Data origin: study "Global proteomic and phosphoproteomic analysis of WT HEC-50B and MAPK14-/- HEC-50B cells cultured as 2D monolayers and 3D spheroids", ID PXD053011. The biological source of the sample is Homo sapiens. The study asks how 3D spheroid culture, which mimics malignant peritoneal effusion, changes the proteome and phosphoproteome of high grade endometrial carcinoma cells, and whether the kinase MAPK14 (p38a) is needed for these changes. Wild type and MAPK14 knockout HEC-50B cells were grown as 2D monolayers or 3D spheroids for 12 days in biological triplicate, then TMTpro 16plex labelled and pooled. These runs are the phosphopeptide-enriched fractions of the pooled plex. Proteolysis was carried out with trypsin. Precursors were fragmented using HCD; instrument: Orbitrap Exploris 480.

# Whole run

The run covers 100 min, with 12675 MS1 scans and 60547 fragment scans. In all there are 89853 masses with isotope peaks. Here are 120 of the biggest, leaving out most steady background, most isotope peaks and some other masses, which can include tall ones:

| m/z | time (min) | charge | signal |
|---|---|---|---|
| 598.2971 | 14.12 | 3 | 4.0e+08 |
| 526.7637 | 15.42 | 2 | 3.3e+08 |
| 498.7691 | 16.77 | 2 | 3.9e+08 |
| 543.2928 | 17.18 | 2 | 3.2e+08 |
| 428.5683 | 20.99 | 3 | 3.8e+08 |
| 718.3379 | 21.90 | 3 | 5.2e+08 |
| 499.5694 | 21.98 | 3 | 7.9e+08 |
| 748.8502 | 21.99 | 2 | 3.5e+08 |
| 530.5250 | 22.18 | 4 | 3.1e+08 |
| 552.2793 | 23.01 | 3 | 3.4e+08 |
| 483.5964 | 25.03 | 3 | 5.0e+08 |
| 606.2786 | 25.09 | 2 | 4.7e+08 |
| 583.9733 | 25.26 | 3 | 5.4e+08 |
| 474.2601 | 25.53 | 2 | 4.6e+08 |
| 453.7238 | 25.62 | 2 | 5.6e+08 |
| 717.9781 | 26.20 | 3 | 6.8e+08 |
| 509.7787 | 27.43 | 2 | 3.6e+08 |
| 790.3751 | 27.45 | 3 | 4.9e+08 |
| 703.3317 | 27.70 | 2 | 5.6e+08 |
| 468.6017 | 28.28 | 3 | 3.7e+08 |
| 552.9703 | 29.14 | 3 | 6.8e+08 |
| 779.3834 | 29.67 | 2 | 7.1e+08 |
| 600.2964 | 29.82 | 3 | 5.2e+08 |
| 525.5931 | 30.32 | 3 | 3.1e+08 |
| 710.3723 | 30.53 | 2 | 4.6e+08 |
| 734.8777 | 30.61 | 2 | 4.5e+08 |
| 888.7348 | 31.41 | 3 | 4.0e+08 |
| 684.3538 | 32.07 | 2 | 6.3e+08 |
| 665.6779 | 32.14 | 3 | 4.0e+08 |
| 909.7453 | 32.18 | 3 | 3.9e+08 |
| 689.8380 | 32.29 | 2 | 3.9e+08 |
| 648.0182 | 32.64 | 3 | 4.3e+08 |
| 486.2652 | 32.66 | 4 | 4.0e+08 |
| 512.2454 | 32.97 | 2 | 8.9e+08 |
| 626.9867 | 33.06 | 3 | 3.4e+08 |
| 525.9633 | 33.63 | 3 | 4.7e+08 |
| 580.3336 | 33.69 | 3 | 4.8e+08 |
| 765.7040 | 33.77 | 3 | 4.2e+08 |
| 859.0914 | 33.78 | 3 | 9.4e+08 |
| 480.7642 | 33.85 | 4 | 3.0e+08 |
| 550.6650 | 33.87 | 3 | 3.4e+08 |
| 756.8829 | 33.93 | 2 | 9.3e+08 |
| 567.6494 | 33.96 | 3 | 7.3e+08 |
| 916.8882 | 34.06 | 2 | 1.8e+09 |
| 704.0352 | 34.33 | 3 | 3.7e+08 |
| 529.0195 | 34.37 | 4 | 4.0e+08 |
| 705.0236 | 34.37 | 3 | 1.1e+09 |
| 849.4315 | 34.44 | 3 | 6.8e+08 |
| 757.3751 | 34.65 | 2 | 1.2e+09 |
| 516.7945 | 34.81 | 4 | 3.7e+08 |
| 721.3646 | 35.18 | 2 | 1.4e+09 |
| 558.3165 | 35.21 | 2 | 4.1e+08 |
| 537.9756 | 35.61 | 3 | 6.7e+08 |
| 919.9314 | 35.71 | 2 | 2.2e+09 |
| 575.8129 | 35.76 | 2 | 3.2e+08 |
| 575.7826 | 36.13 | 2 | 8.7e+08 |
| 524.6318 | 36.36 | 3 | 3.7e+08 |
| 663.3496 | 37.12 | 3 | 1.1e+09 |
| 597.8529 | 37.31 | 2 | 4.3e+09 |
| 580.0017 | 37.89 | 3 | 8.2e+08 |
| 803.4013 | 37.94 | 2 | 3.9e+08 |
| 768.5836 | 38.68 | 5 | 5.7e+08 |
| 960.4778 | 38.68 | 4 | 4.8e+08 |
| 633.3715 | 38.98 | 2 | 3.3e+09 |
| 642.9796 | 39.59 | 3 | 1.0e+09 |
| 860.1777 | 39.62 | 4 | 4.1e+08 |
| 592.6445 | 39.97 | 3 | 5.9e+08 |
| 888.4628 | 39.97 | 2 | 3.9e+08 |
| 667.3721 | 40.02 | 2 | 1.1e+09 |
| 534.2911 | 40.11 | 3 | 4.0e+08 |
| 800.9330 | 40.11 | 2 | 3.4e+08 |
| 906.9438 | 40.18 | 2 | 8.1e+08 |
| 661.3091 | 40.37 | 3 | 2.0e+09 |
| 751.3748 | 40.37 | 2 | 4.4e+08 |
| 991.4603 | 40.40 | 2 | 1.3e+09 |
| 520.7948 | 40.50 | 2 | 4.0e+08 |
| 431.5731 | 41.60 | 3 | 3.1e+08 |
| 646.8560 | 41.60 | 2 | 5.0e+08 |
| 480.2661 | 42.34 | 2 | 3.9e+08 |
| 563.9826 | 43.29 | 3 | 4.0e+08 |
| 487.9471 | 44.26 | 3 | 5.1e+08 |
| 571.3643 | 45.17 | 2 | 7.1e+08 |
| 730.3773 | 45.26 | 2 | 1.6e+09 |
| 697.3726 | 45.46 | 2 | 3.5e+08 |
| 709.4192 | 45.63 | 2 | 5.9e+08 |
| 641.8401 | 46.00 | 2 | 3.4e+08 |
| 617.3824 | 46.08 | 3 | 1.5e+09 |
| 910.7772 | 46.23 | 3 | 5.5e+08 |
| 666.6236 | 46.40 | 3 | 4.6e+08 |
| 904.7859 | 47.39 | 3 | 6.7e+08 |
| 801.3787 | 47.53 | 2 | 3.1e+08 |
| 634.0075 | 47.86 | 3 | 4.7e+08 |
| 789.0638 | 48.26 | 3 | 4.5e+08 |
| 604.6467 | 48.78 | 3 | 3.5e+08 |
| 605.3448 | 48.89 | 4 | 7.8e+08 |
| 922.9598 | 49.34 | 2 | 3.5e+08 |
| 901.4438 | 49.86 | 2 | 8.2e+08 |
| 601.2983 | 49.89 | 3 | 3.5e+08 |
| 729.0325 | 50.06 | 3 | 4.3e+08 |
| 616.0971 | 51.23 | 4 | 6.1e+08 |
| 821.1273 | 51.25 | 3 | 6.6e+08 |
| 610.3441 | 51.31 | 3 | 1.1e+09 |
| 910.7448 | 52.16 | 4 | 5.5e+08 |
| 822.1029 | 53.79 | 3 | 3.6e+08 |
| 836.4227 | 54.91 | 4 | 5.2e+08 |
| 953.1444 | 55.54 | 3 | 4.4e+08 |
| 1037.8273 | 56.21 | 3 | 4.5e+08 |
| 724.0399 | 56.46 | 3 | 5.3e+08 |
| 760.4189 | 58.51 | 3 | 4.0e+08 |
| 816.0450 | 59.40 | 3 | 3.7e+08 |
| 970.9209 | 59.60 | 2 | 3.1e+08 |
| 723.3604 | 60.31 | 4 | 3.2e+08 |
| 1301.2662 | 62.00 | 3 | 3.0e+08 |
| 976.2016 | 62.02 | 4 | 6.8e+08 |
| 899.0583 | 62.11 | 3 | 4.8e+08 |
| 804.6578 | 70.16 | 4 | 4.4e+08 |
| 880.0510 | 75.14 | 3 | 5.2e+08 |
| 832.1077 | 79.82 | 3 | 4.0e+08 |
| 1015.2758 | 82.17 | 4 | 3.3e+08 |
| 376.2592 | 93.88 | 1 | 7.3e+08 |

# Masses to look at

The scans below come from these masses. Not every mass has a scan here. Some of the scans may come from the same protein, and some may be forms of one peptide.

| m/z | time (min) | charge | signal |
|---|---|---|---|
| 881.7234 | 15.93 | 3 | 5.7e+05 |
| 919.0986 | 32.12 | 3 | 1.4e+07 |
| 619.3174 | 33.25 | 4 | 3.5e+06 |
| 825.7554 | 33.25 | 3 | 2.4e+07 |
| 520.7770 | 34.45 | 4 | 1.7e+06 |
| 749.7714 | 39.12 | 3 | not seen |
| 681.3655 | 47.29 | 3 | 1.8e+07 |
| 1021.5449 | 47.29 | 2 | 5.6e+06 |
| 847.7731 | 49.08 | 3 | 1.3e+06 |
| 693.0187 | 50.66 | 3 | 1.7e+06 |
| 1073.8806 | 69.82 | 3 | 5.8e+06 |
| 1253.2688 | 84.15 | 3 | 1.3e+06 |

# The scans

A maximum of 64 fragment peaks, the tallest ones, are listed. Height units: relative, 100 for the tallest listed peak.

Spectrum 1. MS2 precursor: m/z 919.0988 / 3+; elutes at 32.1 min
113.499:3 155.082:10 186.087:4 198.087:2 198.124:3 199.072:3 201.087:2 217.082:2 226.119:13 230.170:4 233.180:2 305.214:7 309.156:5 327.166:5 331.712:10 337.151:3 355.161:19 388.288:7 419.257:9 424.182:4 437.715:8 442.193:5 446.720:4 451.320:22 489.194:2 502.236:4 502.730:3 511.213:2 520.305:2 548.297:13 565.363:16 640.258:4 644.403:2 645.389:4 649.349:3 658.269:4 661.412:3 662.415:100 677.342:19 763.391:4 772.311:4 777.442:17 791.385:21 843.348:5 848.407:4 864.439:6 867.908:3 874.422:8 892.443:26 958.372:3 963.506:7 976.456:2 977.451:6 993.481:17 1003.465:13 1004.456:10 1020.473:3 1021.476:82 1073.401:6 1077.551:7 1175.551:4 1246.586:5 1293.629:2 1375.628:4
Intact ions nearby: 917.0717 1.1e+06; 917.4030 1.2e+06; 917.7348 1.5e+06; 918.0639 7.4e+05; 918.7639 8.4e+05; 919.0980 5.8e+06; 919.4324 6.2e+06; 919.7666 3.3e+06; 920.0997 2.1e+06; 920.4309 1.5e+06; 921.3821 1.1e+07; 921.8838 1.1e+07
Ranked matches:
- [TMTpro]-NEENTEPGAESSENADDPNK[TMTpro]: 0.99
Protein: Matrin-3 (MATR3, P43243)
Annotated peaks: 155.082 is int. PG, 186.087 is int. NA, 199.072 is int. ES-H2O, 201.087 is int. AE, 217.082 is int. ES, 226.119 is int. PGA, 305.214 is tag ion, 331.712 is y3++, 355.161 is int. EPGA, 419.257 is b1, 442.193 is int. NTEP, 451.320 is y1, 520.305 is a2, 548.297 is b2, 565.363 is y2, 644.403 is y3-H2O, 645.389 is y3-NH3, 649.349 is a3, 662.415 is y3, 677.342 is b3, 763.391 is a4, 777.442 is y4, 791.385 is b4, 867.908 is y14++, 874.422 is b5-H2O, 963.506 is y6, 993.481 is a6, 1003.465 is b6-H2O, 1004.456 is b6-NH3, 1021.476 is b6, 1077.551 is y7, 1175.551 is b8, 1246.586 is b9, 1293.629 is y9, 1375.628 is b10

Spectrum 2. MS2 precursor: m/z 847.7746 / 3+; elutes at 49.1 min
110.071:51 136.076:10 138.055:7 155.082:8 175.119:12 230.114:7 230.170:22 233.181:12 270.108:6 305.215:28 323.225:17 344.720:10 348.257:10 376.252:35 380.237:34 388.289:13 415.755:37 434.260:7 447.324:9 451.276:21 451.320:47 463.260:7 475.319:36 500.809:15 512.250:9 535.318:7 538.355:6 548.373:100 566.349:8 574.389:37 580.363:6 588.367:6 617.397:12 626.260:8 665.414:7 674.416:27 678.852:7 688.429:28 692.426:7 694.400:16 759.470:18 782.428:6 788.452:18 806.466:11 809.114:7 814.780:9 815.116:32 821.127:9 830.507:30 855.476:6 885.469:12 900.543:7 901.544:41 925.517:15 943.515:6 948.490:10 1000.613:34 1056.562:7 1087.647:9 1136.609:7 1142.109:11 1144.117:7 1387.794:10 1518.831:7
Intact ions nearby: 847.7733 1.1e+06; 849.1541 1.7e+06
Ranked matches:
- [TMTpro]-AVVGGAAAVSTQAMHNGS[Phospho]PK[TMTpro]: 0.99
Protein: Leucine-rich repeat and calponin homology domain-containing protein 4 (LRCH4, O75427)
Annotated peaks: 110.071 is imm H, 230.114 is int. TQ, 305.215 is tag ion, 348.257 is a1, 376.252 is b1, 447.324 is a2, 451.320 is y1, 463.260 is y6-H3PO4++, 475.319 is b2, 512.250 is y6++, 548.373 is y2, 574.389 is b3, 617.397 is y3-H3PO4, 674.416 is y4-H3PO4, 678.852 is y10-H3PO4++, 688.429 is b5, 759.470 is b6, 788.452 is y5-H3PO4, 815.116 is precursor-H3PO4+++, 830.507 is b7, 885.469 is b16++, 901.544 is b8, 925.517 is y6-H3PO4, 948.490 is b18-H3PO4++, 1000.613 is b9, 1056.562 is y7-H3PO4, 1087.647 is b10, 1387.794 is b13, 1518.831 is b14

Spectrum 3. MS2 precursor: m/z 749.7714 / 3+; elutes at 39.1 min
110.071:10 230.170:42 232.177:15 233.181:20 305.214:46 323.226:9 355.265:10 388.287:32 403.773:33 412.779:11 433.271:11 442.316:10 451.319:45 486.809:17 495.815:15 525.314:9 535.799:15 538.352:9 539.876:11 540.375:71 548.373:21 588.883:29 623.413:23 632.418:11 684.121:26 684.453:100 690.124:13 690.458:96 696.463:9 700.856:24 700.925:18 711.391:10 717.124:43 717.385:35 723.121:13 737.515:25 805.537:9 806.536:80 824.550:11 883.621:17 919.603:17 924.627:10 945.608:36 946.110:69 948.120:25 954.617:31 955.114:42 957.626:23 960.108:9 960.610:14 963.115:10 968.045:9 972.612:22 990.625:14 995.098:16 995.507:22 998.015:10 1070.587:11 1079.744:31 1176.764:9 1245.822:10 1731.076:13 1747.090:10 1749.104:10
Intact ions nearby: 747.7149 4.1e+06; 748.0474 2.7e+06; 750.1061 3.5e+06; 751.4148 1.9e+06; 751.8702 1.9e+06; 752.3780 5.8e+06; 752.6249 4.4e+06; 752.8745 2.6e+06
Ranked matches:
- [TMTpro]-K[TMTpro]S[Phospho]PS[Phospho]PVK[TMTpro]K[TMTpro]: 0.99
Protein: Zinc finger protein 532 (ZNF532, Q9HCE3)
Annotated peaks: 305.214 is tag ion, 403.773 is b2-H3PO4++, 442.316 is y2++, 451.319 is y1, 535.799 is b4-H3PO4++, 540.375 is y4++, 623.413 is y6-H3PO4++, 737.515 is b1, 806.536 is b2-H3PO4, 883.621 is y2, 1070.587 is b4-H3PO4, 1079.744 is y4, 1245.822 is y6-H3PO4

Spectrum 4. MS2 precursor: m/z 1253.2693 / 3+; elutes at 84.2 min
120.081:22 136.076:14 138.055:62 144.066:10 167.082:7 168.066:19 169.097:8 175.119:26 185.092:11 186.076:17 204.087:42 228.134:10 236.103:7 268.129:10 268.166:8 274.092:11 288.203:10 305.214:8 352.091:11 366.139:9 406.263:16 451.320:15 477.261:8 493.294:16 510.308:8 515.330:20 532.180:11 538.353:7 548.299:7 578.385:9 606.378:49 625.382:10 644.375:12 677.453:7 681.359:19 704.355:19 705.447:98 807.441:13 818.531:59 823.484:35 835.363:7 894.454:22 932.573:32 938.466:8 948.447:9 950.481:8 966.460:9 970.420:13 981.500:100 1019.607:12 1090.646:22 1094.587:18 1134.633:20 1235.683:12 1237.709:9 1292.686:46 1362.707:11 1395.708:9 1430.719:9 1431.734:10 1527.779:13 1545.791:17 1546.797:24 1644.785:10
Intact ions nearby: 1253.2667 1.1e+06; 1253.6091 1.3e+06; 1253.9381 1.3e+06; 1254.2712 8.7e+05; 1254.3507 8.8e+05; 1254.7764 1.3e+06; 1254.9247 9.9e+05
Ranked matches:
- [TMTpro]-TSLVLNSDTC[Carbamidomethyl]FENLTDPSS[Phospho]PTISSYENLLR: 0.90
- [TMTpro]-TSLVLNSDTC[Carbamidomethyl]FENLTDPS[Phospho]SPTISSYENLLR: 0.10
Same sequence; the site is what is uncertain.
Protein: Spindle and kinetochore-associated protein 3 (SKA3, Q8IX90)
Annotated peaks, taking the likeliest candidate: 120.081 is imm F, 136.076 is imm Y, 167.082 is int. PS-H2O, 175.119 is y1, 185.092 is int. PS, 228.134 is int. LN, 288.203 is y2, 305.214 is tag ion, 352.091 is int. PSS[Phospho], 406.263 is b1, 493.294 is b2, 515.330 is y4, 578.385 is a3, 606.378 is b3, 644.375 is y5, 677.453 is a4, 681.359 is y12-H3PO4++, 705.447 is b4, 807.441 is y6, 818.531 is b5, 932.573 is b6, 981.500 is y8, 1019.607 is b7, 1094.587 is y9, 1134.633 is b8, 1235.683 is b9, 1292.686 is y11, 1395.708 is b10, 1545.791 is y14-H3PO4, 1546.797 is y14-H3PO4 13C

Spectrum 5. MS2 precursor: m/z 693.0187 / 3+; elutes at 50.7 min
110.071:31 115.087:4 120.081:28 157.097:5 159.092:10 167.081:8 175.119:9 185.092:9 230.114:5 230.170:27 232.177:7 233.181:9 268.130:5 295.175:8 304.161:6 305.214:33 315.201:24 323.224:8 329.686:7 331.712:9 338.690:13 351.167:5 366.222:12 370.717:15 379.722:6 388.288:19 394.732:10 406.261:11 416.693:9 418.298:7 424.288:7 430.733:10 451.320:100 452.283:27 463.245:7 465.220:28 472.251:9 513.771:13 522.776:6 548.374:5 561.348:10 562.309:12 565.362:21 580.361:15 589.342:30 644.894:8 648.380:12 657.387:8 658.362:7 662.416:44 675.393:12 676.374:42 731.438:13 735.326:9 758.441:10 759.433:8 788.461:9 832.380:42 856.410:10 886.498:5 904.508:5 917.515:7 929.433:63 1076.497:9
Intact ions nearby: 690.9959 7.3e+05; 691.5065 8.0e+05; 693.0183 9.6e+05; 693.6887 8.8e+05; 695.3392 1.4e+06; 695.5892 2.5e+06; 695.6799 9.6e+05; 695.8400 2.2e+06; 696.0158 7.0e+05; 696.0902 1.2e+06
Ranked matches:
- [TMTpro]-FHSPSTTWS[Phospho]PNK[TMTpro]: 0.90
- [TMTpro]-FHSPST[Phospho]TWSPNK[TMTpro]: 0.05
Same sequence; the site is what is uncertain.
Protein: Protein SCAF11 (SCAF11, Q99590)
Annotated peaks, taking the likeliest candidate: 110.071 is imm H, 120.081 is imm F, 157.097 is int. SP-CO, 159.092 is imm W, 167.081 is int. SP-H2O, 185.092 is int. SP, 295.175 is b2++, 305.214 is tag ion, 329.686 is b3-H2O++, 331.712 is y3++, 338.690 is b3++, 366.222 is y4-H3PO4++, 424.288 is a1, 430.733 is b5++, 451.320 is y1, 452.283 is b1, 472.251 is b6-H2O++, 522.776 is b7-H2O++, 561.348 is a2, 565.362 is y2, 589.342 is b2, 648.380 is a3, 658.362 is b3-H2O, 662.416 is y3, 676.374 is b3, 731.438 is y4-H3PO4, 917.515 is y5-H3PO4

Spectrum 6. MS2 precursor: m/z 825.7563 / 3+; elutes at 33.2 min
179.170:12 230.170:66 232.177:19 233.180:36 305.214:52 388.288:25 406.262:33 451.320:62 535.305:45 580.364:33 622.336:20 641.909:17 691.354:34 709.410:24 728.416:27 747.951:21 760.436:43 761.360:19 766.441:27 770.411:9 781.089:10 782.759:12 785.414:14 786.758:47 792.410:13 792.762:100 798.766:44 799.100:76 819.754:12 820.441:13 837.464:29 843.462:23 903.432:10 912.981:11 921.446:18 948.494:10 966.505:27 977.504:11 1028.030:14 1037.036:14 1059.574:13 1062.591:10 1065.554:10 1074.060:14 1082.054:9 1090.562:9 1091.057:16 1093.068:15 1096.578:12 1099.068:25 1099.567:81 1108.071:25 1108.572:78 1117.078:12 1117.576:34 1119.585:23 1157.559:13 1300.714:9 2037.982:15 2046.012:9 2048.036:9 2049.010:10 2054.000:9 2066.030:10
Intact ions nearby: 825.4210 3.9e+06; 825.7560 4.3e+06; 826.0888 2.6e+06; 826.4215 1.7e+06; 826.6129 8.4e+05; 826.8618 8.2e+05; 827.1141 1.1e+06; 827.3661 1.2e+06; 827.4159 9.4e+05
Ranked matches:
- [TMTpro]-TESS[Phospho]TEGK[TMTpro]EQEEK[TMTpro] isolated at M+1: 0.95
Protein: Matrin-3 (MATR3, P43243)
Annotated peaks: 305.214 is tag ion, 406.262 is b1, 451.320 is y1, 535.305 is b2, 580.364 is y2, 622.336 is b3, 691.354 is b4-H3PO4, 709.410 is y3, 728.416 is y7++, 770.411 is b9-H3PO4++, 792.410 is b5-H3PO4, 792.762 is precursor-H3PO4+++, 820.441 is y4-NH3, 837.464 is y4, 843.462 is y9++, 921.446 is b6-H3PO4, 948.494 is y5-H2O, 966.505 is y5

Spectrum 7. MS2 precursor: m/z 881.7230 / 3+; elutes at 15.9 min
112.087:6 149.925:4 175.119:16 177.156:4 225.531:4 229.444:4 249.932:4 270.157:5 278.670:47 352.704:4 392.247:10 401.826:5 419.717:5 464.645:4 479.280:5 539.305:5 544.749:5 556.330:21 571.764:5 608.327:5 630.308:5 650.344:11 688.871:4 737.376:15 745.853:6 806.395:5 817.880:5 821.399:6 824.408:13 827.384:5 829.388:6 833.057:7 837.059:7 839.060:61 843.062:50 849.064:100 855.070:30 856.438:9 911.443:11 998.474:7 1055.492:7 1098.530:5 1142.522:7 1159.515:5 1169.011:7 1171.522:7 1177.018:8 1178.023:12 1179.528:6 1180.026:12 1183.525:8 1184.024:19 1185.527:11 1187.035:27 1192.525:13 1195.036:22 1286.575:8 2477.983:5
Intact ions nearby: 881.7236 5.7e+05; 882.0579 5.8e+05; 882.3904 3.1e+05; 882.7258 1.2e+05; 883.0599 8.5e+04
Ranked matches:
- [TMTpro]-SSGNSSSSGSGSGSTSAGSSS[Phospho]PGARR: 0.90
Protein: Aspartyl/asparaginyl beta-hydroxylase (ASPH, Q12797)
Annotated peaks: 112.087 is imm R-NH3, 175.119 is y1, 270.157 is y5-NH3++, 278.670 is y5++, 392.247 is b1, 479.280 is b2, 539.305 is y5-NH3, 556.330 is y5, 630.308 is y14-H3PO4++, 650.344 is b4, 737.376 is b5, 745.853 is y17-H3PO4++, 806.395 is b6-H2O, 817.880 is y19-H3PO4++, 824.408 is b6, 849.064 is precursor-H3PO4+++, 856.438 is y9-H3PO4, 911.443 is b7, 998.474 is b8, 1055.492 is b9, 1142.522 is b10, 1286.575 is b12

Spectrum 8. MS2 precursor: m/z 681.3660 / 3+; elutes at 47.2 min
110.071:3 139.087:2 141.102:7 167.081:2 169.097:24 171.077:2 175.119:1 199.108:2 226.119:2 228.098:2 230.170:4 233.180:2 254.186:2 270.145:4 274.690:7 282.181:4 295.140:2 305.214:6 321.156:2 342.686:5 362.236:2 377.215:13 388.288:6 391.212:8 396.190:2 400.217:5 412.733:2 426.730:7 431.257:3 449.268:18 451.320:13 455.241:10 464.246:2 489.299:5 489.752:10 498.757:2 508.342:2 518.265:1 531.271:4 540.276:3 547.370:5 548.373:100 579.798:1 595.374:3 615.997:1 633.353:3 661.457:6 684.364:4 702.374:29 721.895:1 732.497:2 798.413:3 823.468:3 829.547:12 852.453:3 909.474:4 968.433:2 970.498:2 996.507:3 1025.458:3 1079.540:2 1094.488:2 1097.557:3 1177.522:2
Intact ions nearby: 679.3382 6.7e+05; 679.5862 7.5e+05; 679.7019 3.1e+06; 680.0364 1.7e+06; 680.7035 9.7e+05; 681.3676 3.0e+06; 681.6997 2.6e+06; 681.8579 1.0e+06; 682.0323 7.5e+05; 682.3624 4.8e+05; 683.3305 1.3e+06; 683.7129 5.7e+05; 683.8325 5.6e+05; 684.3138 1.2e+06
Ranked matches:
- [TMTpro]-GSPSS[Phospho]PAGSTPAIPK[TMTpro]: 0.98
Protein: Zinc finger protein 532 (ZNF532, Q9HCE3)
Annotated peaks: 141.102 is int. PA-CO, 169.097 is int. PA, 199.108 is int. TP, 226.119 is int. PAG, 270.145 is int. TPA, 274.690 is y2++, 282.181 is int. PAI, 305.214 is tag ion, 362.236 is b1, 431.257 is b2-H2O, 449.268 is b2, 451.320 is y1, 548.373 is y2, 633.353 is b4, 661.457 is y3, 702.374 is b5-H3PO4, 732.497 is y4, 829.547 is y5, 968.433 is b7, 1025.458 is b8, 1094.488 is b9-H2O

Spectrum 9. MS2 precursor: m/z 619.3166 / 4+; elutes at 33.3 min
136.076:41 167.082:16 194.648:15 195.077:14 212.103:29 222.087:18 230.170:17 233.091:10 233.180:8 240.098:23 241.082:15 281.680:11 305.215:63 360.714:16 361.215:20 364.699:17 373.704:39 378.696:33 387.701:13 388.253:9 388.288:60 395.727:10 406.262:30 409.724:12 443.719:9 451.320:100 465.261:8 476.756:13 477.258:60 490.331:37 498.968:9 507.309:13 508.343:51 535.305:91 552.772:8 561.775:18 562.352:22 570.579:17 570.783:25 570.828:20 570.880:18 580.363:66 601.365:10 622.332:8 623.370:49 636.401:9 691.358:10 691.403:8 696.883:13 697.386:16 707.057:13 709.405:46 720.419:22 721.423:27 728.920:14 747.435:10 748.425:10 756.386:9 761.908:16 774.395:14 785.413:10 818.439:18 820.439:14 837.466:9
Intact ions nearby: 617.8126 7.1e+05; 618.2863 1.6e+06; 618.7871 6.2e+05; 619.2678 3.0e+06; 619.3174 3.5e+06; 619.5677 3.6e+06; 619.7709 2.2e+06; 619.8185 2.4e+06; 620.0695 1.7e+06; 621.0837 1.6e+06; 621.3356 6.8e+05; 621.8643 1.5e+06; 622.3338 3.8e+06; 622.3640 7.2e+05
Ranked matches:
- [TMTpro]-TESS[Phospho]TEGK[TMTpro]EQEEK[TMTpro]: 0.65
- [TMTpro]-TESST[Phospho]EGK[TMTpro]EQEEK[TMTpro]: 0.25
- [TMTpro]-TES[Phospho]STEGK[TMTpro]EQEEK[TMTpro]: 0.05
Same sequence; the site is what is uncertain.
Protein: Matrin-3 (MATR3, P43243)
Annotated peaks, taking the likeliest candidate: 281.680 is y2-H2O++, 305.215 is tag ion, 406.262 is b1, 451.320 is y1, 507.309 is a2, 535.305 is b2, 562.352 is y2-H2O, 580.363 is y2, 622.332 is b3, 691.358 is b4-H3PO4, 709.405 is y3, 720.419 is int. TEGK[TMTpro], 747.435 is int. GK[TMTpro]EQ, 820.439 is y4-NH3, 837.466 is y4

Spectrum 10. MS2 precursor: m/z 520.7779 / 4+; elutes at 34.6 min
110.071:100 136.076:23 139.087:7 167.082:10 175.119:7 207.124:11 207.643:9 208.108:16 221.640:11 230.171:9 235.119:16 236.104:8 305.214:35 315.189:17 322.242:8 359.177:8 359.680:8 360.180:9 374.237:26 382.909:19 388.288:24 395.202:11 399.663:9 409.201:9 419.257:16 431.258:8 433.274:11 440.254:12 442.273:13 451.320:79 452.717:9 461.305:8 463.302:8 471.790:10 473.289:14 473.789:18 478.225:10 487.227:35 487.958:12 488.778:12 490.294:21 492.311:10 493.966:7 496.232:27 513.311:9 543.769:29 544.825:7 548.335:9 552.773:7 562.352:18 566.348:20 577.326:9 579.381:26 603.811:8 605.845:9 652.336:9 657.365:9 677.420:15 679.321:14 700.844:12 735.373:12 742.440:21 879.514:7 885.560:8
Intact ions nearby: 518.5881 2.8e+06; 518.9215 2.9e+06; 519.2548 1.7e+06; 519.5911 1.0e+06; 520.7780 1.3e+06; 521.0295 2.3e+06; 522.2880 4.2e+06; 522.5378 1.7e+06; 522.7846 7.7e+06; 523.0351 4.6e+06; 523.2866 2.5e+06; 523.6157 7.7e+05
Ranked matches:
- [TMTpro]-NTHC[Carbamidomethyl]SSLPHYQK[TMTpro]: 0.99
Protein: Matrin-3 (MATR3, P43243)
Annotated peaks: 110.071 is imm H, 136.076 is imm Y, 207.124 is int. PH-CO, 235.119 is int. PH, 305.214 is tag ion, 409.201 is b4++, 419.257 is b1, 440.254 is y4++, 451.320 is y1, 452.717 is b5++, 487.227 is b6-H2O++, 488.778 is y5++, 492.311 is a2, 496.232 is b6++, 543.769 is b7-H2O++, 552.773 is b7++, 562.352 is y2-NH3, 579.381 is y2, 657.365 is b3, 742.440 is y3

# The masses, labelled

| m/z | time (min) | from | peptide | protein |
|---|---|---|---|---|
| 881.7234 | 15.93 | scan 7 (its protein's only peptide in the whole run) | [TMTpro]-SSGNSSSSGSGSGSTSAGSSS[Phospho]PGARR | ASPH (rests on one peptide) |
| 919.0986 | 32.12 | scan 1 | [TMTpro]-NEENTEPGAESSENADDPNK[TMTpro] | MATR3 |
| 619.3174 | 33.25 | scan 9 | [TMTpro]-TESS[Phospho]TEGK[TMTpro]EQEEK[TMTpro] (site uncertain) | MATR3 |
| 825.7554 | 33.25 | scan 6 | [TMTpro]-TESS[Phospho]TEGK[TMTpro]EQEEK[TMTpro] isolated at M+1 | MATR3 |
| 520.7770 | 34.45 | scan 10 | [TMTpro]-NTHC[Carbamidomethyl]SSLPHYQK[TMTpro] | MATR3 |
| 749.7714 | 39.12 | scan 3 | [TMTpro]-K[TMTpro]S[Phospho]PS[Phospho]PVK[TMTpro]K[TMTpro] | ZNF532 |
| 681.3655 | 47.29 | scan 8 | [TMTpro]-GSPSS[Phospho]PAGSTPAIPK[TMTpro] | ZNF532 |
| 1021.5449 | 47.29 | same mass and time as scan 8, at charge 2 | [TMTpro]-GSPSS[Phospho]PAGSTPAIPK[TMTpro] | ZNF532 |
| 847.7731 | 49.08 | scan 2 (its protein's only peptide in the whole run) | [TMTpro]-AVVGGAAAVSTQAMHNGS[Phospho]PK[TMTpro] | LRCH4 (rests on one peptide) |
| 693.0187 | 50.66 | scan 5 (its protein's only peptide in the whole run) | [TMTpro]-FHSPSTTWS[Phospho]PNK[TMTpro] (site uncertain) | SCAF11 (rests on one peptide) |
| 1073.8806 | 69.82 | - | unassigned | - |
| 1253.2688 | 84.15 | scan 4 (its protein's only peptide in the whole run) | [TMTpro]-TSLVLNSDTC[Carbamidomethyl]FENLTDPSS[Phospho]PTISSYENLLR (site uncertain) | SKA3 (rests on one peptide) |

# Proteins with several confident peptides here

- Scans 1, 6, 9 and 10: 3 peptides of Matrin-3 (MATR3, P43243). These scans cover residues 618-630, 737-756 and 818-829 of its 847 residues.
- Scans 3 and 8: 2 peptides of Zinc finger protein 532 (ZNF532, Q9HCE3). These scans cover residues 346-360 and 1006-1013 of its 1301 residues.